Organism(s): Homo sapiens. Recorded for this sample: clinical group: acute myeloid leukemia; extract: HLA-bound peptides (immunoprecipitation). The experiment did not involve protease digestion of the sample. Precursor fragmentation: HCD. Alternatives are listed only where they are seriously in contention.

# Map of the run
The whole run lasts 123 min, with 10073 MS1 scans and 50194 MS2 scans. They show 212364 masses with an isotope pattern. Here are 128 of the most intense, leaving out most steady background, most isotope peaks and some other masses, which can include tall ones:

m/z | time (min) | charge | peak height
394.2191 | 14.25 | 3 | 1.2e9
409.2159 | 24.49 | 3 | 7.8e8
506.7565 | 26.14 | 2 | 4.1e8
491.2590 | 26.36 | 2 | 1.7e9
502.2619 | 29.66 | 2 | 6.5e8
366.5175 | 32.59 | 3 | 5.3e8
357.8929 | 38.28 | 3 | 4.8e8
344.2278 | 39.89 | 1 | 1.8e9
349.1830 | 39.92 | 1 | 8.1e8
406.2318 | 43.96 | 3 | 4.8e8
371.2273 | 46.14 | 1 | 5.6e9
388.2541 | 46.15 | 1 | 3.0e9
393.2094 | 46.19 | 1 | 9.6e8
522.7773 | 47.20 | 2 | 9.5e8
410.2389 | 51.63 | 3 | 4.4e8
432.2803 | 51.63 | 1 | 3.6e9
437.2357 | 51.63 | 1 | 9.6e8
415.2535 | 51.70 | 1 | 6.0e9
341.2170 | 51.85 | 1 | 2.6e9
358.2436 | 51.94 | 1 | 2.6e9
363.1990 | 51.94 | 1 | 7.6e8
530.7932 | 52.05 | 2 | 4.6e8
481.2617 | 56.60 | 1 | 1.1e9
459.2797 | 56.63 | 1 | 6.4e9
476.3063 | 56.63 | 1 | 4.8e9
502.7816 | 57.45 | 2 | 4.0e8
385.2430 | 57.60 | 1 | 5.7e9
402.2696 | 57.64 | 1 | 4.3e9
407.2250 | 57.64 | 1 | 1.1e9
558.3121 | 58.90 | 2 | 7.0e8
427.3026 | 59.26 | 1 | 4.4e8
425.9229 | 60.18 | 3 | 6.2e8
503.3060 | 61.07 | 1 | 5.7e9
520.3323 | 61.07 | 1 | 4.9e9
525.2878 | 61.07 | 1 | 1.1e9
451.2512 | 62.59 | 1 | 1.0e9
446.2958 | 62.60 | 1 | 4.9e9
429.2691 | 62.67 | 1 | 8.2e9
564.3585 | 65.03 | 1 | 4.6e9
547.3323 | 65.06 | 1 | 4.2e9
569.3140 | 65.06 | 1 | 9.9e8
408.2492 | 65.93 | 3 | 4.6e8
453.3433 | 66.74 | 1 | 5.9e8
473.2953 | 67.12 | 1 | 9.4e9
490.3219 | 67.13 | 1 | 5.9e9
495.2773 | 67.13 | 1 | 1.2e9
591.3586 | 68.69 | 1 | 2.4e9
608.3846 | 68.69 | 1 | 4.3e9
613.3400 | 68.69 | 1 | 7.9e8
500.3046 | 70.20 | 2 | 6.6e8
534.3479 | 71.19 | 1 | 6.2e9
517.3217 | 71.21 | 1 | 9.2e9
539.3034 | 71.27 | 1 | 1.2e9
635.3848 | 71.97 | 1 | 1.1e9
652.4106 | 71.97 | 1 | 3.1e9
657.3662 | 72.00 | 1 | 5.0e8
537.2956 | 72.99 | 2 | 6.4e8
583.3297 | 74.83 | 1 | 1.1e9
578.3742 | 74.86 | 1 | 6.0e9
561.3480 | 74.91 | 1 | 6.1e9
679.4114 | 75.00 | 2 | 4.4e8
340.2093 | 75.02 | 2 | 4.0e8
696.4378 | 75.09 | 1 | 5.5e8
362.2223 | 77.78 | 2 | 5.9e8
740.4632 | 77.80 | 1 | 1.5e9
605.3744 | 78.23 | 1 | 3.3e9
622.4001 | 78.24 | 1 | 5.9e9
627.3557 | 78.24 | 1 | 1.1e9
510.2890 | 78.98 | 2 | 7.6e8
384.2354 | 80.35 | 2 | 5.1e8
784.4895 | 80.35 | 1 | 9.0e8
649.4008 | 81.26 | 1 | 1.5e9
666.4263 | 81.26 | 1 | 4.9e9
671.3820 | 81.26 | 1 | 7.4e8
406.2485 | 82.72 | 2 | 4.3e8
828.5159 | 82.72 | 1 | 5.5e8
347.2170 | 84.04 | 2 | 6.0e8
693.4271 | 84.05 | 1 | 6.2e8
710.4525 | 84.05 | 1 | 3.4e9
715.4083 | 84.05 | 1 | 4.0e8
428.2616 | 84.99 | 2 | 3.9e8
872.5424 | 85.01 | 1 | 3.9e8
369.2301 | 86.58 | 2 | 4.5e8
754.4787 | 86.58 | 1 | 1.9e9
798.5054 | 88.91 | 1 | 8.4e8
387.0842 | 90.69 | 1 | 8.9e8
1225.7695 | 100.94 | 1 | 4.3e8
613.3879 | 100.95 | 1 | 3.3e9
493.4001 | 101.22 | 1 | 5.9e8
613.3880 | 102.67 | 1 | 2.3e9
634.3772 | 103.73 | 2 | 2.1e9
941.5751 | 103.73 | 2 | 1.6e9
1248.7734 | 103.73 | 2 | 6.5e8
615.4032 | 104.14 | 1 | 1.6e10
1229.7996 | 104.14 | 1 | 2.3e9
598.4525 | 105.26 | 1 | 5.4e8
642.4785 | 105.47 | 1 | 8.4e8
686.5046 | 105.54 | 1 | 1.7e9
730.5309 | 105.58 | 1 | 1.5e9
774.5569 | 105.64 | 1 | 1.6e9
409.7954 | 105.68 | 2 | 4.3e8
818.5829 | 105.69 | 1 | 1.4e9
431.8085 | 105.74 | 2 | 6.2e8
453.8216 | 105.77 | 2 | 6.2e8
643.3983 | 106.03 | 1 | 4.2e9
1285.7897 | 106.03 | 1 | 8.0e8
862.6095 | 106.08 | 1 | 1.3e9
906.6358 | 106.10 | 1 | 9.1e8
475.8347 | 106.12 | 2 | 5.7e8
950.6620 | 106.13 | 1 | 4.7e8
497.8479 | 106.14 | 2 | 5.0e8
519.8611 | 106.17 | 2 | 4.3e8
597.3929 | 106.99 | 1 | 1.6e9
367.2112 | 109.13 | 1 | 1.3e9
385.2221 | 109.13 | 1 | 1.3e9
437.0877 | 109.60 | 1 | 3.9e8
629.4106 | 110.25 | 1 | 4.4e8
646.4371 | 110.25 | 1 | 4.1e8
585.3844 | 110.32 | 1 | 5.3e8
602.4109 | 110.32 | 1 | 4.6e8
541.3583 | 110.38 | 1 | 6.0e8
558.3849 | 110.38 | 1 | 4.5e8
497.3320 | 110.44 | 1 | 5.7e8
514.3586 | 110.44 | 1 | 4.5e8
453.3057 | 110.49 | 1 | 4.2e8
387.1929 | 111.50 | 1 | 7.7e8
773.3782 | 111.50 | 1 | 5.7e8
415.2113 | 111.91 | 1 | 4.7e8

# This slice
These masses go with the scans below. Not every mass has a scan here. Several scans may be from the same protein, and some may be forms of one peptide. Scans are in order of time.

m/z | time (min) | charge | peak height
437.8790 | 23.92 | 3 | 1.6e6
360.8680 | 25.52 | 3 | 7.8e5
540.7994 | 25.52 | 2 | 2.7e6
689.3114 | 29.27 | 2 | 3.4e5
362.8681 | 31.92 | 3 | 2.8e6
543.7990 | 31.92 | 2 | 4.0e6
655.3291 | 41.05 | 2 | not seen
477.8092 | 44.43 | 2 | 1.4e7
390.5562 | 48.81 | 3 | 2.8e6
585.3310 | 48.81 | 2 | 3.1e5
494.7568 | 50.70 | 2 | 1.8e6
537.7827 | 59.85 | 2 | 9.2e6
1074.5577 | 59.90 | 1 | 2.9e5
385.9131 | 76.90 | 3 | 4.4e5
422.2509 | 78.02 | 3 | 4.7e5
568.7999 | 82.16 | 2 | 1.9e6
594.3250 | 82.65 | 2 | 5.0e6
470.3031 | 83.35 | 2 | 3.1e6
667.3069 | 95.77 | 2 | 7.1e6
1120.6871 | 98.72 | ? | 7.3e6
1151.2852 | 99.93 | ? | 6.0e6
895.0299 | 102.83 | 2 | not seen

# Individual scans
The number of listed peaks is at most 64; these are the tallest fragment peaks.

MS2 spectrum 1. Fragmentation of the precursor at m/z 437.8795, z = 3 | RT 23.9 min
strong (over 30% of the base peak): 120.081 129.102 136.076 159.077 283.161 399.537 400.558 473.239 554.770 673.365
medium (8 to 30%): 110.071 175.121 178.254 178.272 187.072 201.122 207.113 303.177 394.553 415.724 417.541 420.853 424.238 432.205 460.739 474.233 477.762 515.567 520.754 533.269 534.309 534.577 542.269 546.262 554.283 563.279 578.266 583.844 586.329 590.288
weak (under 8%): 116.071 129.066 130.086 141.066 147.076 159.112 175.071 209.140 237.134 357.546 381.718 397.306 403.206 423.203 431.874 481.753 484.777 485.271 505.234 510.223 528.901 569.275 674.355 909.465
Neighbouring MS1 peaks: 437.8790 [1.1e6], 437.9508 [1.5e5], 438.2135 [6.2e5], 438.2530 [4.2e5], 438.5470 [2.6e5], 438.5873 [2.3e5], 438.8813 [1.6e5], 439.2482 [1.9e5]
Peptide: DAYDRTMRQR [98%]
From: Purine nucleoside phosphorylase (PNP, P00491)
Fragment assignments:
| m/z | ion |
|---|---|
| 136.076 | Y immonium |
| 159.077 | a(2) |
| 175.121 | y(1) |
| 187.072 | b(2) |
| 303.177 | y(2) |
| 399.537 | y(9) 3+ |
| 415.724 | y(6)-NH3 2+ |
| 424.238 | y(6) 2+ |
| 431.874 | parent-H2O 3+ |
| 432.205 | parent-NH3 3+ |
| 473.239 | y(7)-NH3 2+ |
| 481.753 | y(7) 2+ |
| 505.234 | b(8) 2+ |
| 554.283 | y(8)-H2O 2+ |
| 554.770 | y(8)-NH3 2+ |
| 563.279 | y(8) 2+ |
| 590.288 | y(9)-NH3 2+ |
| 673.365 | y(5)-H2O |

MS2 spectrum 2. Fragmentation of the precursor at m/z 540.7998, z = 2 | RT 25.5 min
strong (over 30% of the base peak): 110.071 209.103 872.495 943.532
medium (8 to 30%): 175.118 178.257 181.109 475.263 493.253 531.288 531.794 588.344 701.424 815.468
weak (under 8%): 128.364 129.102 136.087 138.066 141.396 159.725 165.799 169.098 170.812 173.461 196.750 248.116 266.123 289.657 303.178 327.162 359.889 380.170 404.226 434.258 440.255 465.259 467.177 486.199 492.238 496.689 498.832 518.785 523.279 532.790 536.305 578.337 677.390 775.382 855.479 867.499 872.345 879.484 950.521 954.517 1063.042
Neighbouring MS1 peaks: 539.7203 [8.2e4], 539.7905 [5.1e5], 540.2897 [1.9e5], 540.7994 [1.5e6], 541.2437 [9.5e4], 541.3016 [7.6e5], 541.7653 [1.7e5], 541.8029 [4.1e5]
Peptide: HAGNIIATQR [99%]
From: Large ribosomal subunit protein bL27m (MRPL27, Q9P0M9)
Fragment assignments:
| m/z | ion |
|---|---|
| 110.071 | H immonium |
| 175.118 | y(1) |
| 181.109 | a(2) |
| 209.103 | b(2) |
| 248.116 | b(3)-H2O |
| 266.123 | b(3) |
| 303.178 | y(2) |
| 380.170 | b(4) |
| 404.226 | y(3) |
| 465.259 | a(5) |
| 475.263 | y(4) |
| 493.253 | b(5) |
| 531.794 | parent-H2O 2+ |
| 588.344 | y(5) |
| 701.424 | y(6) |
| 815.468 | y(7) |
| 872.495 | y(8) |
| 943.532 | y(9) |

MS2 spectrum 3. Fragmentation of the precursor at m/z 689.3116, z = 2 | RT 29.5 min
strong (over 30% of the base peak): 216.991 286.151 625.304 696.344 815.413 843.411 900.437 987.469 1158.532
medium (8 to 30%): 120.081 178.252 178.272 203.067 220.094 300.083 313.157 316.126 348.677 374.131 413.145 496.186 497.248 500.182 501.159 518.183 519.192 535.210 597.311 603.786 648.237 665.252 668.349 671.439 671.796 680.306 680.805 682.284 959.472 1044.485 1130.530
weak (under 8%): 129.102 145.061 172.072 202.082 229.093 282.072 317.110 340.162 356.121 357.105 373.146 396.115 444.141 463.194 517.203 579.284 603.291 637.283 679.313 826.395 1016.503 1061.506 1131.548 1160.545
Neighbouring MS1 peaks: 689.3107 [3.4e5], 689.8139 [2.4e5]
Peptide: REPNQAFGSGNNS [99%]
From: TAR DNA-binding protein 43 (TARDBP, Q13148)
Fragment assignments:
| m/z | ion |
|---|---|
| 120.081 | F immonium |
| 145.061 | GS internal |
| 172.072 | GN internal |
| 202.082 | y(2)-H2O |
| 203.067 | y(2)-NH3 |
| 220.094 | y(2) |
| 229.093 | NN internal |
| 286.151 | b(2) |
| 316.126 | y(3)-H2O |
| 317.110 | y(3)-NH3 |
| 340.162 | b(6)-NH3 2+ |
| 348.677 | b(6) 2+ |
| 373.146 | y(4)-H2O |
| 374.131 | y(4)-NH3 |
| 497.248 | b(4) |
| 517.203 | y(6)-H2O |
| 518.183 | y(6)-NH3 |
| 535.210 | y(6) |
| 597.311 | a(5) |
| 625.304 | b(5) |
| 665.252 | y(7)-NH3 |
| 668.349 | a(6) |
| 679.313 | b(6)-NH3 |
| 680.306 | parent-H2O 2+ |
| 680.805 | parent-NH3 2+ |
| 682.284 | y(7) |
| 696.344 | b(6) |
| 815.413 | a(7) |
| 826.395 | b(7)-NH3 |
| 843.411 | b(7) |
| 900.437 | b(8) |
| 959.472 | a(9) |
| 987.469 | b(9) |
| 1044.485 | b(10) |
| 1130.530 | a(11) |
| 1158.532 | b(11) |

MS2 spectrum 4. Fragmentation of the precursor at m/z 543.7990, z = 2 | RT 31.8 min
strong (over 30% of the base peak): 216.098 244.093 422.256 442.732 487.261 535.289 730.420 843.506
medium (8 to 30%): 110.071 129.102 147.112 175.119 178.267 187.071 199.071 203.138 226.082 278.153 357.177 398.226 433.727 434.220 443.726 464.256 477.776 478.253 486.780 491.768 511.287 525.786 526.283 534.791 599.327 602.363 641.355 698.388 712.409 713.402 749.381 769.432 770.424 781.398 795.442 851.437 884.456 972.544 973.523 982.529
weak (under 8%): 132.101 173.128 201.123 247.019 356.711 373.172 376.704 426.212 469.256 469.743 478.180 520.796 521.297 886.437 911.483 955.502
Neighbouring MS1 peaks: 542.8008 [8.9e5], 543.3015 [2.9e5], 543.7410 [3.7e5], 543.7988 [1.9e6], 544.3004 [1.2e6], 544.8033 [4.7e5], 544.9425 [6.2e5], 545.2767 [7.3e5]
Peptide: NELQRKDAL [95%]
From: Mediator of RNA polymerase II transcription subunit 28 (MED28, Q9H204)
Fragment assignments:
| m/z | ion |
|---|---|
| 132.101 | y(1) |
| 187.071 | DA internal |
| 203.138 | y(2) |
| 216.098 | a(2) |
| 226.082 | b(2)-H2O |
| 244.093 | b(2) |
| 356.711 | y(6)-H2O 2+ |
| 357.177 | b(3) |
| 376.704 | b(6)-NH3 2+ |
| 422.256 | y(7) 2+ |
| 433.727 | b(7)-H2O 2+ |
| 434.220 | b(7)-NH3 2+ |
| 442.732 | b(7) 2+ |
| 469.743 | b(8)-NH3 2+ |
| 477.776 | y(8)-H2O 2+ |
| 478.253 | b(8) 2+ |
| 486.780 | y(8) 2+ |
| 534.791 | parent-H2O 2+ |
| 535.289 | parent-NH3 2+ |
| 602.363 | y(5) |
| 712.409 | y(6)-H2O |
| 713.402 | y(6)-NH3 |
| 730.420 | y(6) |
| 769.432 | b(6) |
| 843.506 | y(7) |
| 884.456 | b(7) |
| 955.502 | b(8) |
| 972.544 | y(8) |

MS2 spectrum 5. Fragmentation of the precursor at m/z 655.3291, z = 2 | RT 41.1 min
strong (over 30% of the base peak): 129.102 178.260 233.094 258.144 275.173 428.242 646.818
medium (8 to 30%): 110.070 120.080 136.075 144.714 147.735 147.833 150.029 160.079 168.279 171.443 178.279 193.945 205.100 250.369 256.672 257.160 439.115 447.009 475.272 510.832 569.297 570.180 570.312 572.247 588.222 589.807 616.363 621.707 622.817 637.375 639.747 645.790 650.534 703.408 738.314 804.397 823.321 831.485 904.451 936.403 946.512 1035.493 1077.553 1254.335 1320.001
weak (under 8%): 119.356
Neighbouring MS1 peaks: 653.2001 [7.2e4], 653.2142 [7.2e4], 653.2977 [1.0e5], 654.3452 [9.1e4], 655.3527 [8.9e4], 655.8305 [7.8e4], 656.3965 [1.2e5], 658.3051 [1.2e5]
Peptide: MTMDKSELVQK [99%]
From: 14-3-3 protein beta/alpha (YWHAB, P31946)
Fragment assignments:
| m/z | ion |
|---|---|
| 129.102 | y(1)-H2O |
| 205.100 | a(2) |
| 233.094 | b(2) |
| 257.160 | y(2)-H2O |
| 258.144 | y(2)-NH3 |
| 275.173 | y(2) |
| 589.807 | y(10) 2+ |
| 616.363 | y(5) |
| 646.818 | parent-NH3 2+ |
| 703.408 | y(6) |
| 823.321 | b(7) |
| 831.485 | y(7) |
| 936.403 | b(8) |
| 946.512 | y(8) |
| 1035.493 | b(9) |
| 1077.553 | y(9) |

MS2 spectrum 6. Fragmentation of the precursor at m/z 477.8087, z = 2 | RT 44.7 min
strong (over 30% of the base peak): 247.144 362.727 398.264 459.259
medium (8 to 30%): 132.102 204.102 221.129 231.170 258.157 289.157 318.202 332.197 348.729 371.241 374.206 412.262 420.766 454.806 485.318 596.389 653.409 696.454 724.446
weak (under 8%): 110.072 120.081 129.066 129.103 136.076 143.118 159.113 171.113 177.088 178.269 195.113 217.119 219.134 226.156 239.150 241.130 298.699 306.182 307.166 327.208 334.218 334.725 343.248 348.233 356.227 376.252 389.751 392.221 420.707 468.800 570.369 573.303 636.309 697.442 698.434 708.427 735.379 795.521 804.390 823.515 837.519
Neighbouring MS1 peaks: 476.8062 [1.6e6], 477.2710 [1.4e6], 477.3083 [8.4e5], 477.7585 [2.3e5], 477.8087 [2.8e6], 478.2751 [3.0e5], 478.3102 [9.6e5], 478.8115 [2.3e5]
Peptide: TRLPKGAVL [99%]
From: Large ribosomal subunit protein bL27m (MRPL27, Q9P0M9)
Fragment assignments:
| m/z | ion |
|---|---|
| 132.102 | y(1) |
| 231.170 | y(2) |
| 241.130 | b(2)-NH3 |
| 258.157 | b(2) |
| 298.699 | b(5) 2+ |
| 318.202 | b(6)-H2O 2+ |
| 327.208 | b(6) 2+ |
| 343.248 | a(3) |
| 356.227 | KGAV internal |
| 362.727 | b(7) 2+ |
| 371.241 | b(3) |
| 412.262 | b(8) 2+ |
| 468.800 | parent-H2O 2+ |
| 596.389 | b(5) |
| 653.409 | b(6) |
| 696.454 | a(7) |
| 724.446 | b(7) |
| 795.521 | a(8) |
| 823.515 | b(8) |

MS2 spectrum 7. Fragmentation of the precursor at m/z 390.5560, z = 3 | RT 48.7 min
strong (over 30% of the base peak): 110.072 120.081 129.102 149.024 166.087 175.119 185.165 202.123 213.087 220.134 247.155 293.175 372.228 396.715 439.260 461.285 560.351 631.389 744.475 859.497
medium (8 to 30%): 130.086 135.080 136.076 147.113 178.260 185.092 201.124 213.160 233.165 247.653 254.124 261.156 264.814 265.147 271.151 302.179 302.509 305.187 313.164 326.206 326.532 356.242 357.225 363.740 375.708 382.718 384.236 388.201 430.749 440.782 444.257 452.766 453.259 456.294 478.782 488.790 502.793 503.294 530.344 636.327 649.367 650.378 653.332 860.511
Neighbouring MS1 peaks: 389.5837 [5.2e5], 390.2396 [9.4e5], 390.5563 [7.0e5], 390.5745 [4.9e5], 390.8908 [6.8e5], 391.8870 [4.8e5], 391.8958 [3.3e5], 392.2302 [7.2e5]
Peptide: NRLHDRIVF [99%]
From: Pyridoxine-5'-phosphate oxidase (PNPO, Q9NVS9)
Fragment assignments:
| m/z | ion |
|---|---|
| 110.072 | H immonium |
| 120.081 | F immonium |
| 166.087 | y(1) |
| 254.124 | b(2)-NH3 |
| 261.156 | b(4) 2+ |
| 271.151 | b(2) |
| 356.242 | a(3) |
| 384.236 | b(3) |
| 388.201 | b(6)-NH3 2+ |
| 396.715 | b(6) 2+ |
| 444.257 | b(7)-H2O 2+ |
| 453.259 | b(7) 2+ |
| 502.793 | b(8) 2+ |
| 503.294 | b(8) 2+ iso1 |
| 636.327 | b(5) |
| 649.367 | y(5) |
Apparently also in the isolation window: IVPDIAVGTKR, charge 3, m/z 390.24; its peaks: y(1) 175.119, b(2) 213.160, y(4) 461.285, y(5) 560.351, y(6) 631.389, y(7) 744.475, y(8) 859.497

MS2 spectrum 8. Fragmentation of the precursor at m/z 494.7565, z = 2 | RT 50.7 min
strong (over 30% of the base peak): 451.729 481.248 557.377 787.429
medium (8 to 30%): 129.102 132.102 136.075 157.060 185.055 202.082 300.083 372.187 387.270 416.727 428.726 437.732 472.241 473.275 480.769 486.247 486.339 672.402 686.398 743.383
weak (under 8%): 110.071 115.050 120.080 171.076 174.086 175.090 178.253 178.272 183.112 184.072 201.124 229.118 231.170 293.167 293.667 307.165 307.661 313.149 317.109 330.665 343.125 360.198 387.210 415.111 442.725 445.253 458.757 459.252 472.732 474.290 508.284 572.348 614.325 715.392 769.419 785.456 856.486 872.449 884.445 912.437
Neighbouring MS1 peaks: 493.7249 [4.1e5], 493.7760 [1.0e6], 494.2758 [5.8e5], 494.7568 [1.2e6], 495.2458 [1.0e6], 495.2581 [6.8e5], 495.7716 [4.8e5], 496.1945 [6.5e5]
Peptide: SNDDAVRVL [99%]
From: Segment polarity protein dishevelled homolog DVL-3 (DVL3, Q92997) (or a close relative)
Fragment assignments:
| m/z | ion |
|---|---|
| 132.102 | y(1) |
| 174.086 | a(2) |
| 184.072 | b(2)-H2O |
| 185.055 | b(2)-NH3 |
| 202.082 | b(2) |
| 231.170 | y(2) |
| 300.083 | b(3)-NH3 |
| 317.109 | b(3) |
| 387.270 | y(3) |
| 415.111 | b(4)-NH3 |
| 442.725 | y(8)-NH3 2+ |
| 486.247 | parent-NH3 2+ |
| 486.339 | y(4) |
| 557.377 | y(5) |
| 672.402 | y(6) |
| 769.419 | y(7)-H2O |
| 787.429 | y(7) |
| 884.445 | y(8)-NH3 |

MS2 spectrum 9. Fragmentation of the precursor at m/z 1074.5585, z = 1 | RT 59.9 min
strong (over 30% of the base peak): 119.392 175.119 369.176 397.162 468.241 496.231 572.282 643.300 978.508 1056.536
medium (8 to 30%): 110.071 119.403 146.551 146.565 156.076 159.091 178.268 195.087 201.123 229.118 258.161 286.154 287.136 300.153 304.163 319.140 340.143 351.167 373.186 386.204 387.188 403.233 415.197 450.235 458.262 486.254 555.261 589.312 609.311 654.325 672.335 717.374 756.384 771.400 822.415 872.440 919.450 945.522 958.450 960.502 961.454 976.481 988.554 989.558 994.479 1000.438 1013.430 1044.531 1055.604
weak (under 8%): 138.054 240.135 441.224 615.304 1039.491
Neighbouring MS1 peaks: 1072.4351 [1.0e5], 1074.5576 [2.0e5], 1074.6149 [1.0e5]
Peptide: EVASVWVER [99%]
From: Protein SAAL1 (SAAL1, Q96ER3)
Fragment assignments:
| m/z | ion |
|---|---|
| 159.091 | W immonium |
| 175.119 | y(1) |
| 201.123 | a(2) |
| 229.118 | b(2) |
| 258.161 | VW-CO internal |
| 286.154 | VW internal |
| 300.153 | b(3) |
| 304.163 | y(2) |
| 369.176 | b(4)-H2O |
| 373.186 | SVW internal |
| 387.188 | b(4) |
| 403.233 | y(3) |
| 415.197 | WVE internal |
| 458.262 | a(5) |
| 468.241 | b(5)-H2O |
| 486.254 | b(5) |
| 572.282 | y(4)-NH3 |
| 589.312 | y(4) |
| 654.325 | b(6)-H2O |
| 672.335 | b(6) |
| 771.400 | b(7) |
| 945.522 | y(8) |
| 1056.536 | parent-H2O |

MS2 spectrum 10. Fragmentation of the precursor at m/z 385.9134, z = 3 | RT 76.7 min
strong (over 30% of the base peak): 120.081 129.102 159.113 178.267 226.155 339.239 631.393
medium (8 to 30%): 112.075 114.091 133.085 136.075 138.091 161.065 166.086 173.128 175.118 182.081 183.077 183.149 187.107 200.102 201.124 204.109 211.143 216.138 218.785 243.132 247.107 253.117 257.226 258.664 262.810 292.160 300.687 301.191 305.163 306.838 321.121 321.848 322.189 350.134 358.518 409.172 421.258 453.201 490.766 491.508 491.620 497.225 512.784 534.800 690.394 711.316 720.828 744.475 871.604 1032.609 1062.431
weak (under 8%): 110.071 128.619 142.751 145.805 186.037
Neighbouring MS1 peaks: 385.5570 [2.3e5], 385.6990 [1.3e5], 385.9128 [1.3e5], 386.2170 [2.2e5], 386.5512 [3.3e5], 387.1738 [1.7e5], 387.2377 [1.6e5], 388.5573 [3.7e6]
Peptide: SVPKIPLVFR [98%]
From: Interferon-induced 35 kDa protein (IFI35, P80217)
Fragment assignments:
| m/z | ion |
|---|---|
| 120.081 | F immonium |
| 159.113 | a(2) |
| 175.118 | y(1) |
| 187.107 | b(2) |
| 305.163 | y(2)-NH3 |
| 322.189 | y(2) |
| 339.239 | PKI internal |
| 421.258 | y(3) |
| 631.393 | y(5) |
| 744.475 | y(6) |

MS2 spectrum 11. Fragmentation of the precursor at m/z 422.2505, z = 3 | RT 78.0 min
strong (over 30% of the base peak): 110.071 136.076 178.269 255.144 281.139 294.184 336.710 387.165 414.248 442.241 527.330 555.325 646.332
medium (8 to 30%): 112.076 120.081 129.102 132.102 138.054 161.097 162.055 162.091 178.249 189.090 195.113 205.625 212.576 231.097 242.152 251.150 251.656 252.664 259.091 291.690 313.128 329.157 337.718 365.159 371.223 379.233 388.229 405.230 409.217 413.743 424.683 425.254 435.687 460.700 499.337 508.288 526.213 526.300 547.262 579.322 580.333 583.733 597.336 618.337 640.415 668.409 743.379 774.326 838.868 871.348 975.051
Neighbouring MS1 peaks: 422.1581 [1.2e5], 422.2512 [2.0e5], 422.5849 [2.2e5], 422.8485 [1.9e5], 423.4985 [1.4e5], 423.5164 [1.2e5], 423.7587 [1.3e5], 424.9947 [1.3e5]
Peptide: RDGILLATGLHV [99%]
From: Retinoic acid receptor RXR-beta (RXRB, P28702)
Fragment assignments:
| m/z | ion |
|---|---|
| 110.071 | H immonium |
| 255.144 | y(2) |
| 329.157 | b(3) |
| 409.217 | TGLH internal |
| 414.248 | a(4) |
| 425.254 | y(4) |
| 442.241 | b(4) |
| 508.288 | y(5)-H2O |
| 526.300 | y(5) |
| 527.330 | a(5) |
| 555.325 | b(5) |
| 579.322 | y(6)-H2O |
| 597.336 | y(6) |
| 640.415 | a(6) |
| 668.409 | b(6) |

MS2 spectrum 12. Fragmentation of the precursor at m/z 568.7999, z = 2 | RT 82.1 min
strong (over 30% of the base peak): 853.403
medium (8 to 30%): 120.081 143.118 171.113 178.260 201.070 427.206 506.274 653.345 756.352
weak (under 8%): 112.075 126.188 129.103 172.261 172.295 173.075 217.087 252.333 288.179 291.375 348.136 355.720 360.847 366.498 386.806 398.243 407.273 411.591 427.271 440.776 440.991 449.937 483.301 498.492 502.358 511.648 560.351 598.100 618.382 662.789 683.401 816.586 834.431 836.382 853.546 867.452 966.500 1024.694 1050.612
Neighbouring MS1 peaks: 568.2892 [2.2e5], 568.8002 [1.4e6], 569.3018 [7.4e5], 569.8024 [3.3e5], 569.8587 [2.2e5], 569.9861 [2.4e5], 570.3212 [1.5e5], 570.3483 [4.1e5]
Peptide: AVIPCFPYAR [99%]
From: Ribose-phosphate pyrophosphokinase 1 (PRPS1, P60891) (or a close relative)
Fragment assignments:
| m/z | ion |
|---|---|
| 120.081 | F immonium |
| 143.118 | a(2) |
| 171.113 | b(2) |
| 173.075 | PC-CO internal |
| 201.070 | PC internal |
| 348.136 | PCF internal |
| 427.206 | y(7) 2+ |
| 506.274 | y(4) |
| 653.345 | y(5) |
| 756.352 | y(6) |
| 836.382 | y(7)-NH3 |
| 853.403 | y(7) |

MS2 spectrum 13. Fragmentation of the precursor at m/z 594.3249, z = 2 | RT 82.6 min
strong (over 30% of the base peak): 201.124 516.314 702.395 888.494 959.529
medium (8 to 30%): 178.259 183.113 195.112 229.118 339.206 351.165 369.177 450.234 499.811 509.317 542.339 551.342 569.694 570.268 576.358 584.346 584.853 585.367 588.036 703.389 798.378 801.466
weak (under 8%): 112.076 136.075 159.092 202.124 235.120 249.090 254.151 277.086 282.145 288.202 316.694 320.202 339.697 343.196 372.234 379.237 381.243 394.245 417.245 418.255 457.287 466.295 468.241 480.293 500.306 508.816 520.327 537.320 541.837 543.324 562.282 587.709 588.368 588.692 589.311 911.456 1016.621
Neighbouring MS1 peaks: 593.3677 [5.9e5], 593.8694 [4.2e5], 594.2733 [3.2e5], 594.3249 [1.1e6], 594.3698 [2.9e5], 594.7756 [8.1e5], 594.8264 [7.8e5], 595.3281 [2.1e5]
Against scan 9, the neutral mass is about 113.08 Da heavier. The peaks in common include scan 9's b(2). Moved by the same mass: that scan's y(1) to 288.202 (y(2) here), y(2) to 417.245 (y(3) here), y(3) to 516.314 (y(4) here), y(4) to 702.395 (y(5) here).
Peptide: EVASVWVERI [99%]
From: Protein SAAL1 (SAAL1, Q96ER3)
Fragment assignments:
| m/z | ion |
|---|---|
| 159.092 | W immonium |
| 201.124 | a(2) |
| 229.118 | b(2) |
| 282.145 | b(3)-H2O |
| 288.202 | y(2) |
| 369.177 | b(4)-H2O |
| 417.245 | y(3) |
| 468.241 | b(5)-H2O |
| 516.314 | y(4) |
| 702.395 | y(5) |
| 801.466 | y(6) |
| 888.494 | y(7) |
| 959.529 | y(8) |

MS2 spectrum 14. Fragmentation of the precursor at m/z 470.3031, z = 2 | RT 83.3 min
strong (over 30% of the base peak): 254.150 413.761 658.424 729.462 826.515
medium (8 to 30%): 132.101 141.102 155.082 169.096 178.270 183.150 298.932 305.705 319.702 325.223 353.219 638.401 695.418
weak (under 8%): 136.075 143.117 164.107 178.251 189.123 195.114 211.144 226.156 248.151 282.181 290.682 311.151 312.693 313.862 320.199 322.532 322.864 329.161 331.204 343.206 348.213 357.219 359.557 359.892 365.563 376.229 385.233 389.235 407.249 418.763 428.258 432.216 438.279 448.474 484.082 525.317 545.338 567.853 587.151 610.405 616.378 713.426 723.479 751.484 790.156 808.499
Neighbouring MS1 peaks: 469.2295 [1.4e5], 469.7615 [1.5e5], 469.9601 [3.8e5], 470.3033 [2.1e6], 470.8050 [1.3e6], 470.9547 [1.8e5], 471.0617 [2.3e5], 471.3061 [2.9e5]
Peptide: LPALRSIGL [99%]
From: Retinoic acid receptor RXR-beta (RXRB, P28702) (or a close relative)
Fragment assignments:
| m/z | ion |
|---|---|
| 132.101 | y(1) |
| 141.102 | PA-CO internal |
| 169.096 | PA internal |
| 183.150 | a(2) |
| 189.123 | y(2) |
| 211.144 | b(2) |
| 282.181 | b(3) |
| 319.702 | b(6) 2+ |
| 389.235 | y(4) |
| 413.761 | y(8) 2+ |
| 428.258 | ALRS internal |
| 438.279 | PALR internal |
| 525.317 | PALRS internal |
| 545.338 | y(5) |
| 610.405 | a(6) |
| 638.401 | b(6) |
| 658.424 | y(6) |
| 729.462 | y(7) |
| 751.484 | b(7) |
| 808.499 | b(8) |
| 826.515 | y(8) |

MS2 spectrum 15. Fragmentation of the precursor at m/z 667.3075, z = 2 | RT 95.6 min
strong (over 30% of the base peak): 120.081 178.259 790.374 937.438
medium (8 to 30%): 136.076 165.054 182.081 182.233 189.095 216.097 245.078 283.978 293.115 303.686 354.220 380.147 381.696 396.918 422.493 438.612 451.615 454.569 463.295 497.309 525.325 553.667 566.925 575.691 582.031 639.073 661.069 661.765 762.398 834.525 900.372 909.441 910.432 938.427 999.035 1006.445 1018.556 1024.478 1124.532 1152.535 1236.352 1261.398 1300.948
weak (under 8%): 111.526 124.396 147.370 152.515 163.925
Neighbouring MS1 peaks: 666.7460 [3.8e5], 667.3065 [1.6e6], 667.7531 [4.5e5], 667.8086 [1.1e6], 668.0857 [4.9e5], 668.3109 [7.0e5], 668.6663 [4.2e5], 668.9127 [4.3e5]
Peptide: DELREFFSQY [99%]
From: TAR DNA-binding protein 43 (TARDBP, Q13148)
Fragment assignments:
| m/z | ion |
|---|---|
| 120.081 | F immonium |
| 136.076 | Y immonium |
| 182.081 | y(1) |
| 245.078 | b(2) |
| 293.115 | y(2)-NH3 |
| 380.147 | y(3)-NH3 |
| 790.374 | b(6) |
| 937.438 | b(7) |
| 1024.478 | b(8) |
| 1124.532 | a(9) |
| 1152.535 | b(9) |

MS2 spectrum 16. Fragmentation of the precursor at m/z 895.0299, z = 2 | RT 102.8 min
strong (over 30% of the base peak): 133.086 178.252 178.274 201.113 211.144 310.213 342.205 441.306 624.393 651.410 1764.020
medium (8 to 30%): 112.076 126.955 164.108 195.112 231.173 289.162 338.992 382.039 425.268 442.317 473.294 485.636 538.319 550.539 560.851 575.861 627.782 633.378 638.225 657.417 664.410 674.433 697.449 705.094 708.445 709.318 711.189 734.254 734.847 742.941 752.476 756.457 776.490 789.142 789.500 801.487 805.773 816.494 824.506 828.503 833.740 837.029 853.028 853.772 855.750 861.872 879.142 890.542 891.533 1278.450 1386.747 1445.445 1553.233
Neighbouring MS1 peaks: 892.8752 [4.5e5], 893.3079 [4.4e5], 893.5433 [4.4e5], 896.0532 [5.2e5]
Peptide: unassigned

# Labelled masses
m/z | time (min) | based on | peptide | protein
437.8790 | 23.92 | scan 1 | DAYDRTMRQR | PNP
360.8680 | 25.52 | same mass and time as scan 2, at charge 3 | HAGNIIATQR | MRPL27
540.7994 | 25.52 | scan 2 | HAGNIIATQR | MRPL27
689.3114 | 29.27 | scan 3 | REPNQAFGSGNNS | TARDBP
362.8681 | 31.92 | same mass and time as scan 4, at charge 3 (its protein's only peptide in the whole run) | NELQRKDAL | MED28 (rests on one peptide)
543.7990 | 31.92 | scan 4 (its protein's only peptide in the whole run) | NELQRKDAL | MED28 (rests on one peptide)
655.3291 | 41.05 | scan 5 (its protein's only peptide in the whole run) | MTMDKSELVQK | YWHAB (rests on one peptide)
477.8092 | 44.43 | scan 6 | TRLPKGAVL | MRPL27
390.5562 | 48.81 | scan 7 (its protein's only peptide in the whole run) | NRLHDRIVF | PNPO (rests on one peptide)
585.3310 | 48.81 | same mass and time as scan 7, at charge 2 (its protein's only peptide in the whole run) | NRLHDRIVF | PNPO (rests on one peptide)
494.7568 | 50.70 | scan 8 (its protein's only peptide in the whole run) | SNDDAVRVL | DVL3 (or a close relative) (rests on one peptide)
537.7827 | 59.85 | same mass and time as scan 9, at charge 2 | EVASVWVER | SAAL1
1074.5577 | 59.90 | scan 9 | EVASVWVER | SAAL1
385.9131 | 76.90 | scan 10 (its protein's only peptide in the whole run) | SVPKIPLVFR | IFI35 (rests on one peptide)
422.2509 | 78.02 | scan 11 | RDGILLATGLHV | RXRB
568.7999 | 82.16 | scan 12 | AVIPCFPYAR | PRPS1 (or a close relative)
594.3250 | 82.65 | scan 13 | EVASVWVERI | SAAL1
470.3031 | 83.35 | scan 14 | LPALRSIGL | RXRB (or a close relative)
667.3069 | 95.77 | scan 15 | DELREFFSQY | TARDBP
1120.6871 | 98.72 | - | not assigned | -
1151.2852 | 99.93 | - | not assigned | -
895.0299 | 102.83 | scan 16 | not assigned | -

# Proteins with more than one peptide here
- Scans 2 and 6: 2 peptides of Large ribosomal subunit protein bL27m (MRPL27, Q9P0M9). These scans cover residues 62-71 and 118-126 of its 148 residues.
- Scans 3 and 15: 2 peptides of TAR DNA-binding protein 43 (TARDBP, Q13148). These scans cover residues 205-214 and 361-373 of its 414 residues.
- Scans 9 and 13: 2 peptides of Protein SAAL1 (SAAL1, Q96ER3). These scans cover residues 168-177 of its 474 residues.
- Scans 11 and 14: 2 peptides of Retinoic acid receptor RXR-beta (RXRB, P28702). These scans cover residues 392-403 and 493-501 of its 533 residues. 1 of the peptides could also come from a close relative.